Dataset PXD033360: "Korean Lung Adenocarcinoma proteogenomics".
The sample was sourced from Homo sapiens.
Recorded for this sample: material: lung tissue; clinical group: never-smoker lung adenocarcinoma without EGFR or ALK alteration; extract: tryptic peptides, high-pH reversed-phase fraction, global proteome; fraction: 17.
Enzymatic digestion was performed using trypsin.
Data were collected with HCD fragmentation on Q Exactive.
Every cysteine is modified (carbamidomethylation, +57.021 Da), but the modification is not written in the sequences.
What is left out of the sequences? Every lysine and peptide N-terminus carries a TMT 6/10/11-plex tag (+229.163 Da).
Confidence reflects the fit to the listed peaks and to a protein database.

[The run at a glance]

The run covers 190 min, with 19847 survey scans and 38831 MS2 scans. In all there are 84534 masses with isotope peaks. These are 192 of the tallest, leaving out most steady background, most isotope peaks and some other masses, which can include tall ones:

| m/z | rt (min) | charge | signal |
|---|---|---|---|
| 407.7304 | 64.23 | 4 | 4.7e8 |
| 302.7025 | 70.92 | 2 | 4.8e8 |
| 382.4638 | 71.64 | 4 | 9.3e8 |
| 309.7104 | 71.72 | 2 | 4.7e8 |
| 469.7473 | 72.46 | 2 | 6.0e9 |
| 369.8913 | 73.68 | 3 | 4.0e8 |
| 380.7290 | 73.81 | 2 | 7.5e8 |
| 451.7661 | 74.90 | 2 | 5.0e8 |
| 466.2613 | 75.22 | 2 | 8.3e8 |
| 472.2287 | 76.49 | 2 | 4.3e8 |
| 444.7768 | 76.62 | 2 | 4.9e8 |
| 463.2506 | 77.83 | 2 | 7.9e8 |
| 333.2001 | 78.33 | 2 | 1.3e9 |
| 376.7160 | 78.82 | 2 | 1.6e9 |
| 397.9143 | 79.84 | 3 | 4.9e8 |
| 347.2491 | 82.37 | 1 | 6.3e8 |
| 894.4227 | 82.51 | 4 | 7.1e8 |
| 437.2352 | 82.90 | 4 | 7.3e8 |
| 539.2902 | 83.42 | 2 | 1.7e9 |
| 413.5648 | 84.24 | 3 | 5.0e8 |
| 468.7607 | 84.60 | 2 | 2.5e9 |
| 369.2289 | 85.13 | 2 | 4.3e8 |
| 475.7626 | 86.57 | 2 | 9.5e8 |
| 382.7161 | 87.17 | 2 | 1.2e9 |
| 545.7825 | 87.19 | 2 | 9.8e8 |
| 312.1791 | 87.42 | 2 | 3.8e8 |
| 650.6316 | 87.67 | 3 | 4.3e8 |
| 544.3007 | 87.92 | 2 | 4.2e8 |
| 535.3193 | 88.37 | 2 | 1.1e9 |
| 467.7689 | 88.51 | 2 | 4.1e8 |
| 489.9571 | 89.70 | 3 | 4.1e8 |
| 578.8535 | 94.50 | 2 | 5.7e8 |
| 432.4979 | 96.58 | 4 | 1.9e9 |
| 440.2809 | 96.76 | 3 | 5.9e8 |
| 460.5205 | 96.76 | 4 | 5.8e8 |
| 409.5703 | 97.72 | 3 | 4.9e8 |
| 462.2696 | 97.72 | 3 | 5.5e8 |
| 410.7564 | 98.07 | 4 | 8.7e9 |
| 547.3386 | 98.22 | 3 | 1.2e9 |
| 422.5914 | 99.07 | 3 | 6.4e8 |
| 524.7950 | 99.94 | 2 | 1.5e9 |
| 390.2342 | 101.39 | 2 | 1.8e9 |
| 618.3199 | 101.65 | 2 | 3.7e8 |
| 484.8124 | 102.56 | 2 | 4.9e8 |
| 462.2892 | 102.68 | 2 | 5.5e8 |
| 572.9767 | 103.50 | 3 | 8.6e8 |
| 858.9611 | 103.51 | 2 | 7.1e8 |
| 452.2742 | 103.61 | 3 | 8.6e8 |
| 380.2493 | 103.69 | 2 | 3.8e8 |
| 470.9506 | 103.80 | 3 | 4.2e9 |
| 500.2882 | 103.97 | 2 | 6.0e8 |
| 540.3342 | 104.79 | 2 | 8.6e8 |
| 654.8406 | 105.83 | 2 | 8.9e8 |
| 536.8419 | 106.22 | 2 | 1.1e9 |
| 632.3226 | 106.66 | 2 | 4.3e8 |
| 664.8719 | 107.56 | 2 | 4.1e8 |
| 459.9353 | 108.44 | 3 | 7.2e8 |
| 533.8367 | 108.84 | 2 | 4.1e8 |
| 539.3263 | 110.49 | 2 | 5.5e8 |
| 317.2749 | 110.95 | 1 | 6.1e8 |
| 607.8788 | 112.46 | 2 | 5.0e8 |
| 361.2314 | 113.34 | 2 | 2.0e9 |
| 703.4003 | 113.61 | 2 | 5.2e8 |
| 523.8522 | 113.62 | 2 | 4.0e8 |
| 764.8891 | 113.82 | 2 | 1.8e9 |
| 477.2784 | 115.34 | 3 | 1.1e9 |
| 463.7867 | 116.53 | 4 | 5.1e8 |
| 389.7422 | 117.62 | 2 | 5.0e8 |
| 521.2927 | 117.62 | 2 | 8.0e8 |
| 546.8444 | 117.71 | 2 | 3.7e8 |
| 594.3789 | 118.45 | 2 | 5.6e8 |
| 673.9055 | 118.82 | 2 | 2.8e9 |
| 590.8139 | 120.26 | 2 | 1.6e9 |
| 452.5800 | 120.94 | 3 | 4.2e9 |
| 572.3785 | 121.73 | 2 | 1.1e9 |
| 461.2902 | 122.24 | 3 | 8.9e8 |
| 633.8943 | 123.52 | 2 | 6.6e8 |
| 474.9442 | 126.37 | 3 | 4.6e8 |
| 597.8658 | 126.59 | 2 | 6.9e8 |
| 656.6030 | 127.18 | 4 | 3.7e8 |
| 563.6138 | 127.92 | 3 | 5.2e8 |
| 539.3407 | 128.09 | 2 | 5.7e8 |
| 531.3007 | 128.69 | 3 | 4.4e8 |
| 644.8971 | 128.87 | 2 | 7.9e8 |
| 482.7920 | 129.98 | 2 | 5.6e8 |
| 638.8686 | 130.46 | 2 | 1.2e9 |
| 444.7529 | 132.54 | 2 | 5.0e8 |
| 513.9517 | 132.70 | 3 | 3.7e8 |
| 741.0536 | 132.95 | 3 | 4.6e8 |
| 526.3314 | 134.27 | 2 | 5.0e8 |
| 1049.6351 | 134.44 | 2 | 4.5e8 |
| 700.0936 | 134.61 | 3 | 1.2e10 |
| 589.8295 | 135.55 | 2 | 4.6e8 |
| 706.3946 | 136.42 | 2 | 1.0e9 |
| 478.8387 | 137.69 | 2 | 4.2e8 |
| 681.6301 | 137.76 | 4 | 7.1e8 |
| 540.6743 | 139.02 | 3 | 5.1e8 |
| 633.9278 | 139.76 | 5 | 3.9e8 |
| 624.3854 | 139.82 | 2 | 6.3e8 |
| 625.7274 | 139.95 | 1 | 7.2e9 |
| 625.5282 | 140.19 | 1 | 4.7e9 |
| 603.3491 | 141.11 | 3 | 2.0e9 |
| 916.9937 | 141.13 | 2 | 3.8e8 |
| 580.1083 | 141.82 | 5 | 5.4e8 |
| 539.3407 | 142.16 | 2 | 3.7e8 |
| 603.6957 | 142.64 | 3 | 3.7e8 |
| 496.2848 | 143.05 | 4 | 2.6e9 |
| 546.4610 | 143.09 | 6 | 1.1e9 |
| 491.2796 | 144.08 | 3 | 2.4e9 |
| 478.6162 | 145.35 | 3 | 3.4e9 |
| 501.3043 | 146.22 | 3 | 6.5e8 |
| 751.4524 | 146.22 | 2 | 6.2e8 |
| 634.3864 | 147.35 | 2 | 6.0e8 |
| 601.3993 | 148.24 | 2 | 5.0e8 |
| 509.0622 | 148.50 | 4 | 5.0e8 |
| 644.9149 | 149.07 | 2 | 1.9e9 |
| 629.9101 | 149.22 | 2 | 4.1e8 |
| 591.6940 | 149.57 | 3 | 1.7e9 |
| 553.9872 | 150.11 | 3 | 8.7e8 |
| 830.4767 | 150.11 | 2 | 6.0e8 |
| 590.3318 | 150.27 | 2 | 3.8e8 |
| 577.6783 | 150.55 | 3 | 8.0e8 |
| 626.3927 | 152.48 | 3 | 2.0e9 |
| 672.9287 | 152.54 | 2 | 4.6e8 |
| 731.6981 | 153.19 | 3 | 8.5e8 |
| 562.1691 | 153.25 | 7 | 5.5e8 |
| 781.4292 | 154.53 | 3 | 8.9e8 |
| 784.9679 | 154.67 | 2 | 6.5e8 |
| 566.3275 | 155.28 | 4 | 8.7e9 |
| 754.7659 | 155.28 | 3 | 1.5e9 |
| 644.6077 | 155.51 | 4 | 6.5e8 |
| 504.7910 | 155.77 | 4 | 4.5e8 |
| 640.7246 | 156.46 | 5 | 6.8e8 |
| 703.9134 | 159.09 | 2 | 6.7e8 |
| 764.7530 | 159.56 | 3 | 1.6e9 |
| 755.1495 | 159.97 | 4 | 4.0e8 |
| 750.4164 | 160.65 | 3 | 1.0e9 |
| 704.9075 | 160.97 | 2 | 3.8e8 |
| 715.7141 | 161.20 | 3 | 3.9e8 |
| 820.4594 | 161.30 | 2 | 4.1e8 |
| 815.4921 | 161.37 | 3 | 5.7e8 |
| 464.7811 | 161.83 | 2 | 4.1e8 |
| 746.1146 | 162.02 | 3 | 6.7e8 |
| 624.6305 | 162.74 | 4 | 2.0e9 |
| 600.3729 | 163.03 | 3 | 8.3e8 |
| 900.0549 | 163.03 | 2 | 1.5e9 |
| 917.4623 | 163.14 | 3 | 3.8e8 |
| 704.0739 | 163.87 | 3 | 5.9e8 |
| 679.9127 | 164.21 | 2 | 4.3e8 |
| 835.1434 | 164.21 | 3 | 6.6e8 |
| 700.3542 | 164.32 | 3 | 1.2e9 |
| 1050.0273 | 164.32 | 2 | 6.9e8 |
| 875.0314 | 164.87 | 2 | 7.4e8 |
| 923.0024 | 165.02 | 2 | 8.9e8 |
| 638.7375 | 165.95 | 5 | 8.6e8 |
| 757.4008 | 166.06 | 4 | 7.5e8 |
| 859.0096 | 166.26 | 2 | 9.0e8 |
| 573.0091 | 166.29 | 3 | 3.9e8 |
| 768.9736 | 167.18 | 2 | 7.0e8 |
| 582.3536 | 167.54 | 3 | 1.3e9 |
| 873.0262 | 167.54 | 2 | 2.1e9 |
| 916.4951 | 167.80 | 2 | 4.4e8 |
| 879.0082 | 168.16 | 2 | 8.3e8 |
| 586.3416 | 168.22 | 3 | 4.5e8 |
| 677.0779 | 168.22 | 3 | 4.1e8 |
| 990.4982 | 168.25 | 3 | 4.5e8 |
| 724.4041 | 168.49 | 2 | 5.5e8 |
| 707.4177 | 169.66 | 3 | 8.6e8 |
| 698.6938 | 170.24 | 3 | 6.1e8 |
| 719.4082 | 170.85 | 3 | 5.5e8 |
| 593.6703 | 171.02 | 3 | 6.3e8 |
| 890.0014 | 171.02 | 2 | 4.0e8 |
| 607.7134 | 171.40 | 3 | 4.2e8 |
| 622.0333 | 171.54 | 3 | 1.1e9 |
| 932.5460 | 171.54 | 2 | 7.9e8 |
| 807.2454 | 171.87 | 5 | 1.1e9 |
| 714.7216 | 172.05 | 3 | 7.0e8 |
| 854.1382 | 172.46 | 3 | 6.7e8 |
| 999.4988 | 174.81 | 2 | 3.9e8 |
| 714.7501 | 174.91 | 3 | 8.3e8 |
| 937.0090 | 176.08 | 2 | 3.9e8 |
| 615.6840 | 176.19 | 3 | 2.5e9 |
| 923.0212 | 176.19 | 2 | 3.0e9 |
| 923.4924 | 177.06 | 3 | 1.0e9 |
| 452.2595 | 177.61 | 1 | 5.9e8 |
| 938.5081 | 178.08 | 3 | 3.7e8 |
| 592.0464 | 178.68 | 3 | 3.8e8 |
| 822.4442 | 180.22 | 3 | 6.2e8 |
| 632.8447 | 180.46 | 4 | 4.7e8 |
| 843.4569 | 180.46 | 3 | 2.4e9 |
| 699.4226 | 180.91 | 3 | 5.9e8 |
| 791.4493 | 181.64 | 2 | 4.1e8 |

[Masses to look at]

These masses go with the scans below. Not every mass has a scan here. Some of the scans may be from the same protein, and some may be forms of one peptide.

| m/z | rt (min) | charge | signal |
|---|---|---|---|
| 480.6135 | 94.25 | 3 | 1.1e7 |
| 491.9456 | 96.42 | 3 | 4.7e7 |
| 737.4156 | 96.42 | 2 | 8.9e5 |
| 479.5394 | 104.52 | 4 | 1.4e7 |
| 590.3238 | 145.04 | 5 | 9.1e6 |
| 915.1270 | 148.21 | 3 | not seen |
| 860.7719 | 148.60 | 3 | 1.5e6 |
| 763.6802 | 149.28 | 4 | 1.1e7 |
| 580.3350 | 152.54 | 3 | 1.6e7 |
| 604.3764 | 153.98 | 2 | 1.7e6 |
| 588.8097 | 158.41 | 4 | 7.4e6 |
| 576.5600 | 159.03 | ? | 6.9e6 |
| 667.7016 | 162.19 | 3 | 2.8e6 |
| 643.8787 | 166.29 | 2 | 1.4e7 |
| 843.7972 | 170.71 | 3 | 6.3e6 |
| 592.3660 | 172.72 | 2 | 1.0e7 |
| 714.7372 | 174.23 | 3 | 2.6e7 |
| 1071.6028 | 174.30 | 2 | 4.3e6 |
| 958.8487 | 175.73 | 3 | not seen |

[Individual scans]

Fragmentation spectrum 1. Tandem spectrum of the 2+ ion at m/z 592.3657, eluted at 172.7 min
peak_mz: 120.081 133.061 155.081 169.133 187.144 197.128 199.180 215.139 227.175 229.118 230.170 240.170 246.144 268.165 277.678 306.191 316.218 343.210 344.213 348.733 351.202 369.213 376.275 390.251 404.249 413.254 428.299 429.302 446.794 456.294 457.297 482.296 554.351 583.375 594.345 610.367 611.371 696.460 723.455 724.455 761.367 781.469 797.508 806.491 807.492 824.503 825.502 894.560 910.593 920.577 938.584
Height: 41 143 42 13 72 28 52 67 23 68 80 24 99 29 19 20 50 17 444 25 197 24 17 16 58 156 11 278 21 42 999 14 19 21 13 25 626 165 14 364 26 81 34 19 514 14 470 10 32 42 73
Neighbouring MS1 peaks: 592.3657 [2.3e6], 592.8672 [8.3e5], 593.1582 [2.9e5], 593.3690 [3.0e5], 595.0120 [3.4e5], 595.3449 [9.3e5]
Peaks accounted for: y1 133.061 | y2 246.144 | b1 344.213 | b2 457.297 | b3 554.351 | b4 611.371 | b5 724.455 | b6 825.502 | b7 938.584 | y2-NH3 229.118 | b4-NH3 594.345 | b6-H2O 807.492 | b7-H2O 920.577 | a1 316.218 | a2 429.302 | a4 583.375 | a5 696.460 | a6 797.508 | a7 910.593 | internal PG 155.081 | internal IT-CO 187.144 | internal IT-H2O 197.128 | internal LL-CO 199.180 | internal IT 215.139 | internal LL 227.175 | internal IPG 268.165 | internal PGIT 369.213 | internal PGITL 482.296 | tag ion 230.170
Proposed sequence: NIPGITLLN
How sure: 0.99
Alternative assignments: none close
Source protein: Large ribosomal subunit protein uL4 (RPL4, P36578)

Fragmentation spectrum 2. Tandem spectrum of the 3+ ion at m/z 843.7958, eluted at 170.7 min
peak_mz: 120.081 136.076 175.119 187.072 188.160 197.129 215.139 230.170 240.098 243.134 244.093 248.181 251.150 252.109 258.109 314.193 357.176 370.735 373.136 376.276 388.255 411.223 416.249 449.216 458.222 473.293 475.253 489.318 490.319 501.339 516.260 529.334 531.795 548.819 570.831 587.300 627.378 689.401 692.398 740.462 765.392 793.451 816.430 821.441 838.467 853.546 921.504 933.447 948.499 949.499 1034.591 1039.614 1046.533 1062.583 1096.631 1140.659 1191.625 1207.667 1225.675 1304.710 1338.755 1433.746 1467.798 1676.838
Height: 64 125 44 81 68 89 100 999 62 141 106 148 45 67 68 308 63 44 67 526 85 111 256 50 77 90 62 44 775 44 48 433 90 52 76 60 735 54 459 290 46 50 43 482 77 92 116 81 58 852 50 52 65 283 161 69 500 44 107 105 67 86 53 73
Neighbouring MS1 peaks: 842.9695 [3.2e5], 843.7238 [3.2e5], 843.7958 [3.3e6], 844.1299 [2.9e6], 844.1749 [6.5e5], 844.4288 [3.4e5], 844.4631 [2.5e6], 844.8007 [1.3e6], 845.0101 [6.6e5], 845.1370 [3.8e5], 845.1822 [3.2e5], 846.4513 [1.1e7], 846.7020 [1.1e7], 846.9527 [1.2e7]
Peaks accounted for: y1 376.276 | y2 490.319 | y3 627.378 | y3++ 314.193 | y4 740.462 | y4++ 370.735 | y5 853.546 | y7 1039.614 | y8 1096.631 | y8++ 548.819 | y9 1225.675 | y10 1338.755 | y11 1467.798 | b1 416.249 | b2 529.334 | b3 692.398 | b4 821.441 | b5 949.499 | b6 1062.583 | b7 1191.625 | b8 1304.710 | b9 1433.746 | b12 1676.838 | y2-NH3 473.293 | y9-H2O 1207.667 | a1 388.255 | a2 501.339 | a5 921.504 | a6 1034.591 | internal EG 187.072 | internal IE-CO 215.139 | internal EQ-H2O 240.098 | internal IE 243.134 | internal EGG 244.093 | internal IH 251.150 | internal HN 252.109 | internal EQ 258.109 | internal IEGG 357.176 | internal EGGE 373.136 | imm(Y) 136.076 | tag ion 230.170
Proposed sequence: WLYEQIEIEGGEIIHNK
How sure: 0.99
Alternative assignments: none close
Source protein: ARL14 effector protein (ARL14EP, Q8N8R7)

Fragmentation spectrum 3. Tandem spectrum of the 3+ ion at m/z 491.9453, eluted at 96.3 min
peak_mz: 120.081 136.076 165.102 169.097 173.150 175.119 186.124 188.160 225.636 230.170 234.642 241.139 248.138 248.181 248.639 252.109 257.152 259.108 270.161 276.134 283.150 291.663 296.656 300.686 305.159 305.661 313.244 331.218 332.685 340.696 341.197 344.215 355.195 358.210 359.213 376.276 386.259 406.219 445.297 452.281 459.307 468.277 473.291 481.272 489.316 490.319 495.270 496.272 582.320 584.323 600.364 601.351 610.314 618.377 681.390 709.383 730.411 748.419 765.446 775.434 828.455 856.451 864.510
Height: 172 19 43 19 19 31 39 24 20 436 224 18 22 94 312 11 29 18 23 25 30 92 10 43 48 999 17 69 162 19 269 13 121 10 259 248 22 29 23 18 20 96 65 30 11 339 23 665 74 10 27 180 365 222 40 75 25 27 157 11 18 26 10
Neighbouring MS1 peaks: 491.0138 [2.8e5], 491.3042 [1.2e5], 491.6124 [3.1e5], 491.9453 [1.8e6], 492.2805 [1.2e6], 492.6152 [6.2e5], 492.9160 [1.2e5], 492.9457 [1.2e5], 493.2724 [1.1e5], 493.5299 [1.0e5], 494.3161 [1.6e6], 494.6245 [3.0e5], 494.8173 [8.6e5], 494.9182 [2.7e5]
Peaks accounted for: y1 376.276 | y2 490.319 | y3 618.377 | y4 765.446 | y5 864.510 | b1 359.213 | b2 496.272 | b2++ 248.639 | b3 610.314 | b3++ 305.661 | b4 709.383 | b4++ 355.195 | b5 856.451 | y2-NH3 473.291 | y3-H2O 600.364 | y3-NH3 601.351 | y4-NH3 748.419 | y6-NH3++ 481.272 | b3-H2O++ 296.656 | a1 331.218 | a2 468.277 | a3 582.320 | a4 681.390 | a5 828.455 | internal FQ-CO 248.138 | internal HN 252.109 | internal FQ 276.134 | imm(F) 120.081 | tag ion 230.170
Proposed sequence: EHNVFQNK
How sure: 0.99
Alternative assignments: none close
Source protein: Kinectin (KTN1, Q86UP2)

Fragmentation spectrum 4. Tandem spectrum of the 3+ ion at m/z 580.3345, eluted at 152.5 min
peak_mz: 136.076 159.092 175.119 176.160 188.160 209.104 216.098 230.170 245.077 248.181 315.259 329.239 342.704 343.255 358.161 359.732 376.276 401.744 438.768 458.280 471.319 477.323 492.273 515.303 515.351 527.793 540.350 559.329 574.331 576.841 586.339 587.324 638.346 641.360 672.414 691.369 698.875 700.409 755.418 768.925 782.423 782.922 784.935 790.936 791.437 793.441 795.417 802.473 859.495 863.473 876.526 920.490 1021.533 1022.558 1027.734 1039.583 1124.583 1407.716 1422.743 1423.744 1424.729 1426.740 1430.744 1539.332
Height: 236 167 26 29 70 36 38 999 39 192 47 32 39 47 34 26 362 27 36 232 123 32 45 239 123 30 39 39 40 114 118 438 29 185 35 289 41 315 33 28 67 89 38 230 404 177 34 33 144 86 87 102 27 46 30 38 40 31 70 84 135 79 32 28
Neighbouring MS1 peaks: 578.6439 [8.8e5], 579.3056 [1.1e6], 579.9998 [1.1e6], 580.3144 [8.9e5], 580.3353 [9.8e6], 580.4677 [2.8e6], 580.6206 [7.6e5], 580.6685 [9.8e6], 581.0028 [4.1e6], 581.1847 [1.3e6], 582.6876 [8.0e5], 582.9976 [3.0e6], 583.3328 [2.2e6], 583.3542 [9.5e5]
Peaks accounted for: y1 376.276 | y3++ 359.732 | y5 876.526 | y5++ 438.768 | y6 1039.583 | y7++ 576.841 | y8++ 641.360 | y9++ 698.875 | b1 343.255 | b2 458.280 | b3 587.324 | b4 700.409 | b5 863.473 | b6 920.490 | b7 1021.533 | y2-NH3 515.351 | y4-NH3 802.473 | y4-NH3++ 401.744 | y5-NH3 859.495 | y6-NH3 1022.558 | a1 315.259 | a3 559.329 | a4 672.414 | parent-H2O+++ 574.331 | internal DE 245.077 | internal DEL 358.161 | imm(Y) 136.076 | imm(W) 159.092 | tag ion 230.170
Proposed sequence: LDELYGTWRK
How sure: 0.99
Alternative assignments: none close
Source protein: Large ribosomal subunit protein uL4 (RPL4, P36578)

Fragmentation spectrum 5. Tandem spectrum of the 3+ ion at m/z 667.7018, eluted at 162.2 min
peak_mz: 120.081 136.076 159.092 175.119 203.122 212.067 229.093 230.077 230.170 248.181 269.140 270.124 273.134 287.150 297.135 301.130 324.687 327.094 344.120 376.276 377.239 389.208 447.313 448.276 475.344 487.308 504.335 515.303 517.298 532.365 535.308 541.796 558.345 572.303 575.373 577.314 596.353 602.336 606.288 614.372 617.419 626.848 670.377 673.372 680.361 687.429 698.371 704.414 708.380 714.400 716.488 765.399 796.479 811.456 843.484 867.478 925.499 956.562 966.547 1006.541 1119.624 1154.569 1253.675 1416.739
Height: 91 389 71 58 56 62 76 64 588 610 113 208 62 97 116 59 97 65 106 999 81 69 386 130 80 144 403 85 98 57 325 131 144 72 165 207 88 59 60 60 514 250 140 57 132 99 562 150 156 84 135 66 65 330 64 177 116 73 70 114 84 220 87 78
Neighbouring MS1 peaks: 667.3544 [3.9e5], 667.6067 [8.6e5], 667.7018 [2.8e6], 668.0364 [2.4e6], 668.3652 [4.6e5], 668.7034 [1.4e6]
Peaks accounted for: y1 376.276 | y2 504.335 | y3 617.419 | y4 716.488 | b1 377.239 | b2 448.276 | b3 535.308 | b4 698.371 | b5 811.456 | b6 925.499 | b8 1154.569 | y2-NH3 487.308 | b3-H2O 517.298 | b4-H2O 680.361 | a4 670.377 | internal NN 229.093 | internal ND 230.077 | internal NND 344.120 | imm(F) 120.081 | imm(Y) 136.076 | tag ion 230.170
Proposed sequence: FASYINNDMVLQK
How sure: 0.99
Alternative assignments: none close
Source protein: Sialate O-acetylesterase (SIAE, Q9HAT2)

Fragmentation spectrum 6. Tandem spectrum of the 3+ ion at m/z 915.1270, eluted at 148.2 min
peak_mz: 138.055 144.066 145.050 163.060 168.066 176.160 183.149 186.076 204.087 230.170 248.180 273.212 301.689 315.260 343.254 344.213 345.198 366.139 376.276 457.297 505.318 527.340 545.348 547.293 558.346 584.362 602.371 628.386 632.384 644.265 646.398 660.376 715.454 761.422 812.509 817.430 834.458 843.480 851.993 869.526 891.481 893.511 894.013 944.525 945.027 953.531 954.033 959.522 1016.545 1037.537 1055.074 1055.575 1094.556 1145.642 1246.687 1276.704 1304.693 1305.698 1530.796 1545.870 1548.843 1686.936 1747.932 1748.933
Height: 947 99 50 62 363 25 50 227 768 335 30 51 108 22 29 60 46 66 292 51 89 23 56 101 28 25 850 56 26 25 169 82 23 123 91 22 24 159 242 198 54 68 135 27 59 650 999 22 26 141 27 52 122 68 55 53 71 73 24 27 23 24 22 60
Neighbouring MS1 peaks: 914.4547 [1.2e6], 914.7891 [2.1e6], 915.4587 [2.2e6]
Peaks accounted for: y1 376.276 | y2 505.318 | y3 602.371 | y3++ 301.689 | y4 715.454 | y5 812.509 | y6 869.526 | y8 1145.642 | y9 1246.687 | b1 344.213 | b2 457.297 | b3 558.346 | b5 834.458 | b6 891.481 | y3-H2O 584.362 | b5-NH3 817.430 | ox HexNAc fragment 138.055 | ox HexNAc fragment 144.066 | ox HexNAc-2H2O 168.066 | ox HexNAc-H2O 186.076 | ox HexNAc 204.087 | ox HexHexNAc 366.139 | Y0++ 851.993 | Y1++ 953.531 | Y2++ 1055.074 | tag ion 230.170 | Y1++ isotope 954.033 | Y2++ isotope 1055.575
Proposed sequence: NLTFEGPLPEK plus an N-glycan near 1038 Da; its composition is open, taking the precursor as the M+2 isotope peak
How sure: 0.90
Alternative assignments: none close
Source protein: Sialate O-acetylesterase (SIAE, Q9HAT2)

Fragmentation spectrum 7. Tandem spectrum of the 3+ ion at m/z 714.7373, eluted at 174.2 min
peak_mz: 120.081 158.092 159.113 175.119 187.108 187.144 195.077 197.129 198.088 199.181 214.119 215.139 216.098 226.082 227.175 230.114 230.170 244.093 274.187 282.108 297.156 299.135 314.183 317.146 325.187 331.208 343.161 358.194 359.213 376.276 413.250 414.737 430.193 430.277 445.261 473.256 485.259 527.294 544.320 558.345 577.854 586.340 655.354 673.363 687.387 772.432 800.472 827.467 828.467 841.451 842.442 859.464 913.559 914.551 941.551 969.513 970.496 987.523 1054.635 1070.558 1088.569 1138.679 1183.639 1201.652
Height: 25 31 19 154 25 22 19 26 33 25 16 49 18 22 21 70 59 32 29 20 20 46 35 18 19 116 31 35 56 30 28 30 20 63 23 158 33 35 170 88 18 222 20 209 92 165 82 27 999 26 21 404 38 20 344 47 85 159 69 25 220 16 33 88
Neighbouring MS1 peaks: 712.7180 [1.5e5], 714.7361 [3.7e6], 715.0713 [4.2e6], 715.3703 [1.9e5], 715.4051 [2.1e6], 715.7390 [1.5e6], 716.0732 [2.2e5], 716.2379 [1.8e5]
Peaks accounted for: y1 175.119 | y2 274.187 | y3 331.208 | y4 430.277 | y5 544.320 | y6 673.363 | y7 772.432 | y8 859.464 | y9 987.523 | y10 1088.569 | y11 1201.652 | b1 359.213 | b2 473.256 | b3 586.340 | b5 828.467 | b6 941.551 | b7 1054.635 | y1-NH3 158.092 | y3-NH3 314.183 | y4-NH3 413.250 | y5-NH3 527.294 | y6-H2O 655.354 | y8-H2O 841.451 | y8-NH3 842.442 | y9-H2O 969.513 | y9-NH3 970.496 | y9-H2O++ 485.259 | y10-H2O 1070.558 | y11-H2O 1183.639 | a2 445.261 | a3 558.345 | a5 800.472 | a6 913.559 | internal SV-CO 159.113 | internal SV 187.108 | internal LT-CO 187.144 | internal LT-H2O 197.129 | internal QS-H2O 198.088 | internal LI-CO 199.181 | internal NV 214.119 | internal LT 215.139 | internal QS 216.098 | internal EN-H2O 226.082 | internal LI 227.175 | internal TQ 230.114 | internal EN 244.093 | internal TQS-H2O 299.135 | internal TQS 317.146 | internal VEN 343.161 | internal SVEN 430.193 | tag ion 230.170
Proposed sequence: ENLELILTQSVENVGVR
How sure: 0.99
Alternative assignments: none close
Source protein: Large ribosomal subunit protein bL9m (MRPL9, Q9BYD2)

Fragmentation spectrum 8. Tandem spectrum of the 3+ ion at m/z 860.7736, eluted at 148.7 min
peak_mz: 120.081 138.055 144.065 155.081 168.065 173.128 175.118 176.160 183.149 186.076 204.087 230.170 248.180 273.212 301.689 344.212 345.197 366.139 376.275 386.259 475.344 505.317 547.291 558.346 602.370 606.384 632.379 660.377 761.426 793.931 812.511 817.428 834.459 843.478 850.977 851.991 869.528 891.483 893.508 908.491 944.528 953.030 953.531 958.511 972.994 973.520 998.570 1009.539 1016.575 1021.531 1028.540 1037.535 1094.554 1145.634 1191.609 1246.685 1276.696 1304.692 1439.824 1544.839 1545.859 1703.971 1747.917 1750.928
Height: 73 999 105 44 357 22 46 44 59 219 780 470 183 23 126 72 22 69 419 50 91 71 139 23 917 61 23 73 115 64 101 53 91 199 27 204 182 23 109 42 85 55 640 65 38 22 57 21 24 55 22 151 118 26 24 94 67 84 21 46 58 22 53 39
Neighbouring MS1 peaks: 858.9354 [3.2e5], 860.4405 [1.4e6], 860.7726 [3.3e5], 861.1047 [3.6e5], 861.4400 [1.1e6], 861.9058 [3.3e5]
Peaks accounted for: y1 376.275 | y2 505.317 | y3 602.370 | y3++ 301.689 | y5 812.511 | y6 869.528 | y7 998.570 | y8 1145.634 | y9 1246.685 | b1 344.212 | b3 558.346 | b5 834.459 | b6 891.483 | b5-NH3 817.428 | ox HexNAc fragment 138.055 | ox HexNAc fragment 144.065 | ox HexNAc-2H2O 168.065 | ox HexNAc-H2O 186.076 | ox HexNAc 204.087 | ox HexHexNAc 366.139 | Y0++ 851.991 | Y1++ 953.531 | internal GP 155.081 | imm(F) 120.081 | tag ion 230.170
Proposed sequence: NLTFEGPLPEK with an N-glycan of about 876 Da, composition not settled, taking the precursor as the M+1 isotope peak
How sure: 0.90
Alternative assignments: none close
Source protein: Sialate O-acetylesterase (SIAE, Q9HAT2)

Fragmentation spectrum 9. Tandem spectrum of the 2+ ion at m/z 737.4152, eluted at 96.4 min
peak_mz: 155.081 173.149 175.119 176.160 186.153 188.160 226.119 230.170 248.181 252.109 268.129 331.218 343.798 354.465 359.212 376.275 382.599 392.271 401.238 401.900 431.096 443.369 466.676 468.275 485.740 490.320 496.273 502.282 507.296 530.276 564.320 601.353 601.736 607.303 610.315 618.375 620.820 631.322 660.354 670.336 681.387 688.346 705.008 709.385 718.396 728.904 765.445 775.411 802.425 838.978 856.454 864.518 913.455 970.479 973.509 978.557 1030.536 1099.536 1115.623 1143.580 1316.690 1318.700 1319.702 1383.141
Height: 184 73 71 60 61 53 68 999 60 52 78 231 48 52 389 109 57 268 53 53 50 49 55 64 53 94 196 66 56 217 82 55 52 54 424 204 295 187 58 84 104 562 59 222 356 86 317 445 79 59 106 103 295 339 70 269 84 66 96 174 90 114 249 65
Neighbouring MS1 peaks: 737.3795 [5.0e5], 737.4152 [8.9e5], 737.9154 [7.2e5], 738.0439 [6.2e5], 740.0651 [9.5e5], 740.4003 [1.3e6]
The same neutral mass as scan 3, in a different charge state and at about the same time. Recurring here: that scan's b3, b4, b5, y1, y2, y3, y4 and y5.
Peaks accounted for: y1 376.275 | y2 490.320 | y3 618.375 | y4 765.445 | y5 864.518 | y6 978.557 | y7 1115.623 | b1 359.212 | b2 496.273 | b3 610.315 | b4 709.385 | b5 856.454 | y3-NH3 601.353 | a1 331.218 | a2 468.275 | a4 681.387 | parent-NH3++ 728.904 | tag ion 230.170
Proposed sequence: EHNVFQNK
How sure: 0.99
Alternative assignments: none close
Source protein: Kinectin (KTN1, Q86UP2)

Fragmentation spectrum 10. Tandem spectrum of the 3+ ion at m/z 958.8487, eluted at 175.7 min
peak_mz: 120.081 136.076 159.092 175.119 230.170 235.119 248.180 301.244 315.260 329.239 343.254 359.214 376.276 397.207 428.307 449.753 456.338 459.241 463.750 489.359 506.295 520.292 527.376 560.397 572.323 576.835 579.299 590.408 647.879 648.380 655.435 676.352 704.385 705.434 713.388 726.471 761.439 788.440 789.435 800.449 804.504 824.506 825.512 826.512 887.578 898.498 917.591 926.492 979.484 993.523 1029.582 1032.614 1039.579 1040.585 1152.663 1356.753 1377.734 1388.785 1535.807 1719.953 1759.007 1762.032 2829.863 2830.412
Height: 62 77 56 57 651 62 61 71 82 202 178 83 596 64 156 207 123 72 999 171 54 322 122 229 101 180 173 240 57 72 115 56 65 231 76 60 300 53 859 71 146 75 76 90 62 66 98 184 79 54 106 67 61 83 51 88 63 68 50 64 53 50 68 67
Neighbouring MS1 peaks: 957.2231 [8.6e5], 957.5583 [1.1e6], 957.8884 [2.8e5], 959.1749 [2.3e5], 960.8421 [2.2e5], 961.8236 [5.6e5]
Peaks accounted for: y1 376.276 | y2 489.359 | y3 590.408 | y4 705.434 | y5 804.504 | y6 917.591 | y7 1032.614 | y10 1377.734 | y12 1535.807 | b1 359.214 | b3 579.299 | b4 676.352 | b5 789.435 | b6 926.492 | b6++ 463.750 | b7 1039.579 | b7++ 520.292 | b8 1152.663 | b8++ 576.835 | b10++ 713.388 | y8-H2O++ 572.323 | b10-H2O++ 704.385 | a5 761.439 | a6 898.498 | imm(Y) 136.076 | imm(W) 159.092 | tag ion 230.170 | b7 isotope 1040.585
Proposed sequence: EYGPIHILWSASEEDLVDTLK isolated at M+1
How sure: 0.99
Alternative assignments: none close
Source protein: Sorting nexin-7 (SNX7, Q9UNH6)

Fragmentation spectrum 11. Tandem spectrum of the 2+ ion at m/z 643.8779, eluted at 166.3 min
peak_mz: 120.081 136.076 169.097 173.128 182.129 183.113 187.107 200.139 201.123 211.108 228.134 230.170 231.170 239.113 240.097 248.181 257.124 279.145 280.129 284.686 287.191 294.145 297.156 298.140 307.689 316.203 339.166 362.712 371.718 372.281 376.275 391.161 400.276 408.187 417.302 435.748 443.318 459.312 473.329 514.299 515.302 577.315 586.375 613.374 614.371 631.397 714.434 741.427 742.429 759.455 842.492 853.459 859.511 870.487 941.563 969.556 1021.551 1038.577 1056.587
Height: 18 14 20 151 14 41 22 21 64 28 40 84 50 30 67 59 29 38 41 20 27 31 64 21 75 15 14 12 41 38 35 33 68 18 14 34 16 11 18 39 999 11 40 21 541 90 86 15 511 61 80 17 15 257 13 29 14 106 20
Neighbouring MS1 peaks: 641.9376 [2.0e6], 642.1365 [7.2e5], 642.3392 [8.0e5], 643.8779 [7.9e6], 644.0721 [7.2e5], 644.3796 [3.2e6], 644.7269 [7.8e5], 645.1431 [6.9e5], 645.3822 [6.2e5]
Peaks accounted for: y2 231.170 | b1 287.191 | b2 400.276 | b3 515.302 | b4 614.371 | b5 742.429 | b6 870.487 | b7 969.556 | b8 1056.587 | b6-NH3 853.459 | b8-H2O 1038.577 | a2 372.281 | a4 586.375 | a5 714.434 | a6 842.492 | a7 941.563 | internal VS-H2O 169.097 | internal SL-CO 173.128 | internal SL-H2O 183.113 | internal VS 187.107 | internal VQ-CO 200.139 | internal SL 201.123 | internal VQ 228.134 | internal QQ 257.124 | tag ion 230.170
Proposed sequence: GIDVQQVSLV
How sure: 0.99
Alternative assignments: none close
Source protein: Eukaryotic initiation factor 4A-I (EIF4A1, P60842) (or a close relative)

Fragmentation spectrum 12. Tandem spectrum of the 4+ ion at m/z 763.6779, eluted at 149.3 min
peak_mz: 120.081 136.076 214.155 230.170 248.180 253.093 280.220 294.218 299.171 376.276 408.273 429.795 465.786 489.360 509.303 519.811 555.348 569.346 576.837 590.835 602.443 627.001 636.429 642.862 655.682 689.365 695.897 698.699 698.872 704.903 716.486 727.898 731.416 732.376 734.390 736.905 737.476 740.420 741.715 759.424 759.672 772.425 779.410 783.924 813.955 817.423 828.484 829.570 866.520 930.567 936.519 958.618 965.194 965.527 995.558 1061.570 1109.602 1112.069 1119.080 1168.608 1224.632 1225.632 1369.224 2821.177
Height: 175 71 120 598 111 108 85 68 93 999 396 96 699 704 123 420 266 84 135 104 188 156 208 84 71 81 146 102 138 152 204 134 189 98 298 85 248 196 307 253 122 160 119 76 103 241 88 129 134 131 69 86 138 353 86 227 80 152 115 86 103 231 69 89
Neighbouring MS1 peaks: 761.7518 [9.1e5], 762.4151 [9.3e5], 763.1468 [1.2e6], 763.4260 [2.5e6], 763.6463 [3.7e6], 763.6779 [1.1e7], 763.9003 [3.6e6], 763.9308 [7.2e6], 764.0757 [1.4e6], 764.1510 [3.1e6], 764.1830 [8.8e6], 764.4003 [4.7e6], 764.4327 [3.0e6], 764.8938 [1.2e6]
Peaks accounted for: y1 376.276 | y2 489.360 | y3 602.443 | y4 716.486 | y5 829.570 | y6 958.618 | y12++ 828.484 | y14++ 936.519 | y16++ 1061.570 | y17++ 1119.080 | b1++ 294.218 | b3++ 408.273 | b4 930.567 | b4++ 465.786 | b5++ 509.303 | b6++ 590.835 | b8++ 698.872 | b9++ 734.390 | b10++ 783.924 | b13+++ 655.682 | b14+++ 698.699 | b15++ 1112.069 | b15+++ 741.715 | b16++ 1168.608 | b16+++ 779.410 | b17++ 1225.632 | b17+++ 817.423 | y19-NH3++ 1224.632 | parent-NH3++++ 759.424 | imm(Y) 136.076 | tag ion 230.170 | parent-NH3++++ isotope 759.672
Proposed sequence: KLDDSYSEAVRQNEELNLLK
How sure: 0.99
Alternative assignments: none close
Source protein: Kinectin (KTN1, Q86UP2)

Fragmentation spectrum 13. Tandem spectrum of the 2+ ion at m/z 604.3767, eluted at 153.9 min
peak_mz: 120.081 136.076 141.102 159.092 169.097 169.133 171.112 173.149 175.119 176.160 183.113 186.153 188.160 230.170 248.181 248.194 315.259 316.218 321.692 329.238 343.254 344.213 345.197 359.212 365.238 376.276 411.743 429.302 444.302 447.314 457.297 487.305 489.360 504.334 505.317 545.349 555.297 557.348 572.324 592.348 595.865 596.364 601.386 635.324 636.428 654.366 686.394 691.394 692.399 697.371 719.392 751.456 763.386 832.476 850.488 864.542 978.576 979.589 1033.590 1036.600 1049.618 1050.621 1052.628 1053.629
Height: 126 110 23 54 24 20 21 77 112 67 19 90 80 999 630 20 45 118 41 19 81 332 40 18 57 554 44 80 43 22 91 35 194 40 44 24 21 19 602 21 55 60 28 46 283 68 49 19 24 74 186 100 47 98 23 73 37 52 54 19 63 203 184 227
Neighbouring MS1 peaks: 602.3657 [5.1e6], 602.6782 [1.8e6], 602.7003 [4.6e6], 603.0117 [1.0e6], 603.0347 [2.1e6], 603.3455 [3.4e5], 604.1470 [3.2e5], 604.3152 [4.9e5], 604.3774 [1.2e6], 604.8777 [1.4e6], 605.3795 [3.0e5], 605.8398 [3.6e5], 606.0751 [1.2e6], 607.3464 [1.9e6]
Peaks accounted for: y1 376.276 | y2 489.360 | y3 636.428 | y4 751.456 | b1 329.238 | b3 457.297 | b4 572.324 | b5 719.392 | b6 832.476 | a3 429.302 | a5 691.394 | parent-NH3++ 595.865 | imm(F) 120.081 | tag ion 230.170 | parent-NH3++ isotope 596.364
Proposed sequence: VAGDFIK
How sure: 0.30
Alternative assignments: VAGDIFK 0.10
The peaks leave doubt about the order of one residue pair.

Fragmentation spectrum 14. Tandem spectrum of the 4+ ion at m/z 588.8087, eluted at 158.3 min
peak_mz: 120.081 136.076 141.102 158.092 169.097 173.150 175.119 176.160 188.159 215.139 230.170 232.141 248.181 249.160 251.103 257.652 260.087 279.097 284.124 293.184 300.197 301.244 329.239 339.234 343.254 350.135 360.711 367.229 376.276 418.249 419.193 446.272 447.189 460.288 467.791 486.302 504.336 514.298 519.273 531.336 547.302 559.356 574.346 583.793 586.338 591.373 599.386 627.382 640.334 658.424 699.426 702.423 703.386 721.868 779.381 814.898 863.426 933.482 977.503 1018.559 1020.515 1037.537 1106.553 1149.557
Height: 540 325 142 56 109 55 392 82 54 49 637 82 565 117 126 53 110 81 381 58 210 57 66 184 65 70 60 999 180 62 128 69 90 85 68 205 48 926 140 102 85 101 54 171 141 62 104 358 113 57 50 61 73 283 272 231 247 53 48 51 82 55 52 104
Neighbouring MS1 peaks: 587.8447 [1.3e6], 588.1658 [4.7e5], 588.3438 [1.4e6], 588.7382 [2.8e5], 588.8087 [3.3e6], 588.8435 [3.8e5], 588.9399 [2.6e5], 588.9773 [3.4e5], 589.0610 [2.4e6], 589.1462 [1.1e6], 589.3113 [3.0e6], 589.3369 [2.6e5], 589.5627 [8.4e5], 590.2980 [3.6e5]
Peaks accounted for: y1 175.119 | y4 591.373 | y5++ 360.711 | y8 1037.537 | y8++ 519.273 | y9++ 583.793 | y10++ 640.334 | y11++ 721.868 | y12++ 779.381 | y13++ 814.898 | y14++ 863.426 | b1 367.229 | b2 514.298 | b2++ 257.652 | b3 627.382 | y1-NH3 158.092 | y4-NH3 574.346 | y5-NH3 703.386 | y7-NH3 933.482 | y8-NH3 1020.515 | y9-NH3 1149.557 | a1 339.234 | a2 486.302 | a3 599.386 | internal PA-CO 141.102 | internal PA 169.097 | internal DY-CO 251.103 | internal DY 279.097 | internal PAD 284.124 | internal ADY 350.135 | internal PADY 447.189 | imm(F) 120.081 | imm(Y) 136.076 | tag ion 230.170
Proposed sequence: HFIPADYLESTEEFIRR
How sure: 0.99
Alternative assignments: none close
Source protein: Sorbin and SH3 domain-containing protein 1 (SORBS1, Q9BX66)

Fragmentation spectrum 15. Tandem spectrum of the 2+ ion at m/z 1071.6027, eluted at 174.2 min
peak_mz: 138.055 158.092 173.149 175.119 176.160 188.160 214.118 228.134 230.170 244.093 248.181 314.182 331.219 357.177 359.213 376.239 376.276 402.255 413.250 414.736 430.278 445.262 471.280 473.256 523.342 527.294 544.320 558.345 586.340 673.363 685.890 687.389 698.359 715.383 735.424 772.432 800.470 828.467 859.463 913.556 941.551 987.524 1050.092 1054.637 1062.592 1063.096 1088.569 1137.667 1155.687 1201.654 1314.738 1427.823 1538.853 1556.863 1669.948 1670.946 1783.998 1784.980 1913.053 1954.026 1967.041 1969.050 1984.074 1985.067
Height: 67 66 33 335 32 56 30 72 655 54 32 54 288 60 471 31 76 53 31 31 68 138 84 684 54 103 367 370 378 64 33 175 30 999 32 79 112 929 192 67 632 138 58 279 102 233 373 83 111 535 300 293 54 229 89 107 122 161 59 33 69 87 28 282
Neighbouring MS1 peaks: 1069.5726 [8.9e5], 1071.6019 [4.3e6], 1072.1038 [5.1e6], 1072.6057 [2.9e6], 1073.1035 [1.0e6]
Same neutral mass as scan 7, at another charge and at about the same time. Shared peaks include that scan's y4, y5, y6, y7, y8, y9, y10 and y11.
Peaks accounted for: y1 175.119 | y4 430.278 | y5 544.320 | y6 673.363 | y7 772.432 | y8 859.463 | y9 987.524 | y10 1088.569 | y11 1201.654 | y12 1314.738 | y13 1427.823 | y14 1556.863 | y15 1669.948 | y16 1783.998 | b1 359.213 | b2 473.256 | b3 586.340 | b4 715.383 | b5 828.467 | b6 941.551 | b7 1054.637 | b8 1155.687 | y1-NH3 158.092 | y3-NH3 314.182 | y4-NH3 413.250 | y5-NH3 527.294 | y14-H2O 1538.853 | b4-NH3 698.359 | b8-H2O 1137.667 | a1 331.219 | a2 445.262 | a3 558.345 | a4 687.389 | a5 800.470 | a6 913.556 | parent-H2O++ 1062.592 | parent-NH3++ 1063.096 | internal NV 214.118 | internal NL 228.134 | internal EN 244.093 | internal NLE 357.177 | tag ion 230.170 | y15 isotope 1670.946
Proposed sequence: ENLELILTQSVENVGVR
How sure: 0.99
Alternative assignments: none close
Source protein: Large ribosomal subunit protein bL9m (MRPL9, Q9BYD2)

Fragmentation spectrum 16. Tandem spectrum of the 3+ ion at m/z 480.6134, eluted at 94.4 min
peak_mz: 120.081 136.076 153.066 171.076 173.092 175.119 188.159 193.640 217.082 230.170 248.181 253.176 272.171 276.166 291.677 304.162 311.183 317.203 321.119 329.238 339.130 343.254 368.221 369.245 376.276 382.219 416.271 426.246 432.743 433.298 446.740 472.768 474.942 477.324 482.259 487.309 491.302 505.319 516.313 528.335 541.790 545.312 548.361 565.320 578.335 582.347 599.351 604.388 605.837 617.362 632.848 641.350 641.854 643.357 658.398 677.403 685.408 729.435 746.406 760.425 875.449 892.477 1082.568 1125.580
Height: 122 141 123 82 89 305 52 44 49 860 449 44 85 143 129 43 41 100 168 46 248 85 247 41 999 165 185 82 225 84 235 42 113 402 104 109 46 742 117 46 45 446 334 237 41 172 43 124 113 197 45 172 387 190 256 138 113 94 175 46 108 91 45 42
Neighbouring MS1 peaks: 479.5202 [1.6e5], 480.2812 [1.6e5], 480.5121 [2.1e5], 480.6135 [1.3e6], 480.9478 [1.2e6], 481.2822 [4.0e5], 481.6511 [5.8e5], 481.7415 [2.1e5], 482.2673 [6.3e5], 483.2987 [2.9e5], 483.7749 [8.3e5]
Peaks accounted for: y1 376.276 | y2 477.324 | y3 548.361 | y4 677.403 | b1++ 193.640 | b4++ 382.219 | b5 892.477 | b5++ 446.740 | b6++ 482.259 | b2-NH3 516.313 | b3-NH3 617.362 | b4-NH3 746.406 | b5-NH3 875.449 | parent-NH3+++ 474.942 | imm(F) 120.081 | tag ion 230.170
Proposed sequence: RFTEEATK
How sure: 0.99
Alternative assignments: none close
Source protein: Apolipoprotein L3 (APOL3, O95236)

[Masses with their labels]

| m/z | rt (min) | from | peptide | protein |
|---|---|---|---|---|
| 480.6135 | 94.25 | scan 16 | RFTEEATK | APOL3 |
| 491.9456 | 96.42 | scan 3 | EHNVFQNK | KTN1 |
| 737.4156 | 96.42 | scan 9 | EHNVFQNK | KTN1 |
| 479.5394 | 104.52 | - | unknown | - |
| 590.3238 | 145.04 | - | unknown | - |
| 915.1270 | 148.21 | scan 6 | NLTFEGPLPEK, glycosylated (about 1038 Da of glycan, composition uncertain), taking the precursor as the M+2 isotope peak | SIAE |
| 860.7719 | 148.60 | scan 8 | NLTFEGPLPEK with an N-glycan of about 876 Da, composition not settled, taking the precursor as the M+1 isotope peak | SIAE |
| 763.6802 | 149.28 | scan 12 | KLDDSYSEAVRQNEELNLLK | KTN1 |
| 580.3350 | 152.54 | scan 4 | LDELYGTWRK | RPL4 |
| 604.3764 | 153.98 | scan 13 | VAGDFIK (only a guess) | - |
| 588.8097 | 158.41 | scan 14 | HFIPADYLESTEEFIRR | SORBS1 |
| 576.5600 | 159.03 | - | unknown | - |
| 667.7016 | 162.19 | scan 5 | FASYINNDMVLQK | SIAE |
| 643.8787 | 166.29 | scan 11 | GIDVQQVSLV | EIF4A1 (or a close relative) |
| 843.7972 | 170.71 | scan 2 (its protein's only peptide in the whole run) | WLYEQIEIEGGEIIHNK | ARL14EP (rests on one peptide) |
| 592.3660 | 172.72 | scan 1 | NIPGITLLN | RPL4 |
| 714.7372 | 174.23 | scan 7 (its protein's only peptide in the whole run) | ENLELILTQSVENVGVR | MRPL9 (rests on one peptide) |
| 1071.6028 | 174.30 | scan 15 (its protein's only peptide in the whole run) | ENLELILTQSVENVGVR | MRPL9 (rests on one peptide) |
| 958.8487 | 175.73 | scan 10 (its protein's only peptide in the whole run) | EYGPIHILWSASEEDLVDTLK isolated at M+1 | SNX7 (rests on one peptide) |

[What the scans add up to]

- Scans 1 and 4: 2 peptides of Large ribosomal subunit protein uL4 (RPL4, P36578). These scans cover residues 223-231 and 260-269 of its 427 residues.
- Scans 3, 9 and 12: 2 peptides of Kinectin (KTN1, Q86UP2). These scans cover residues 386-393 and 1240-1259 of its 1357 residues.
- Scans 5, 6 and 8: 2 peptides of Sialate O-acetylesterase (SIAE, Q9HAT2). These scans cover residues 28-40 and 401-411 of its 523 residues.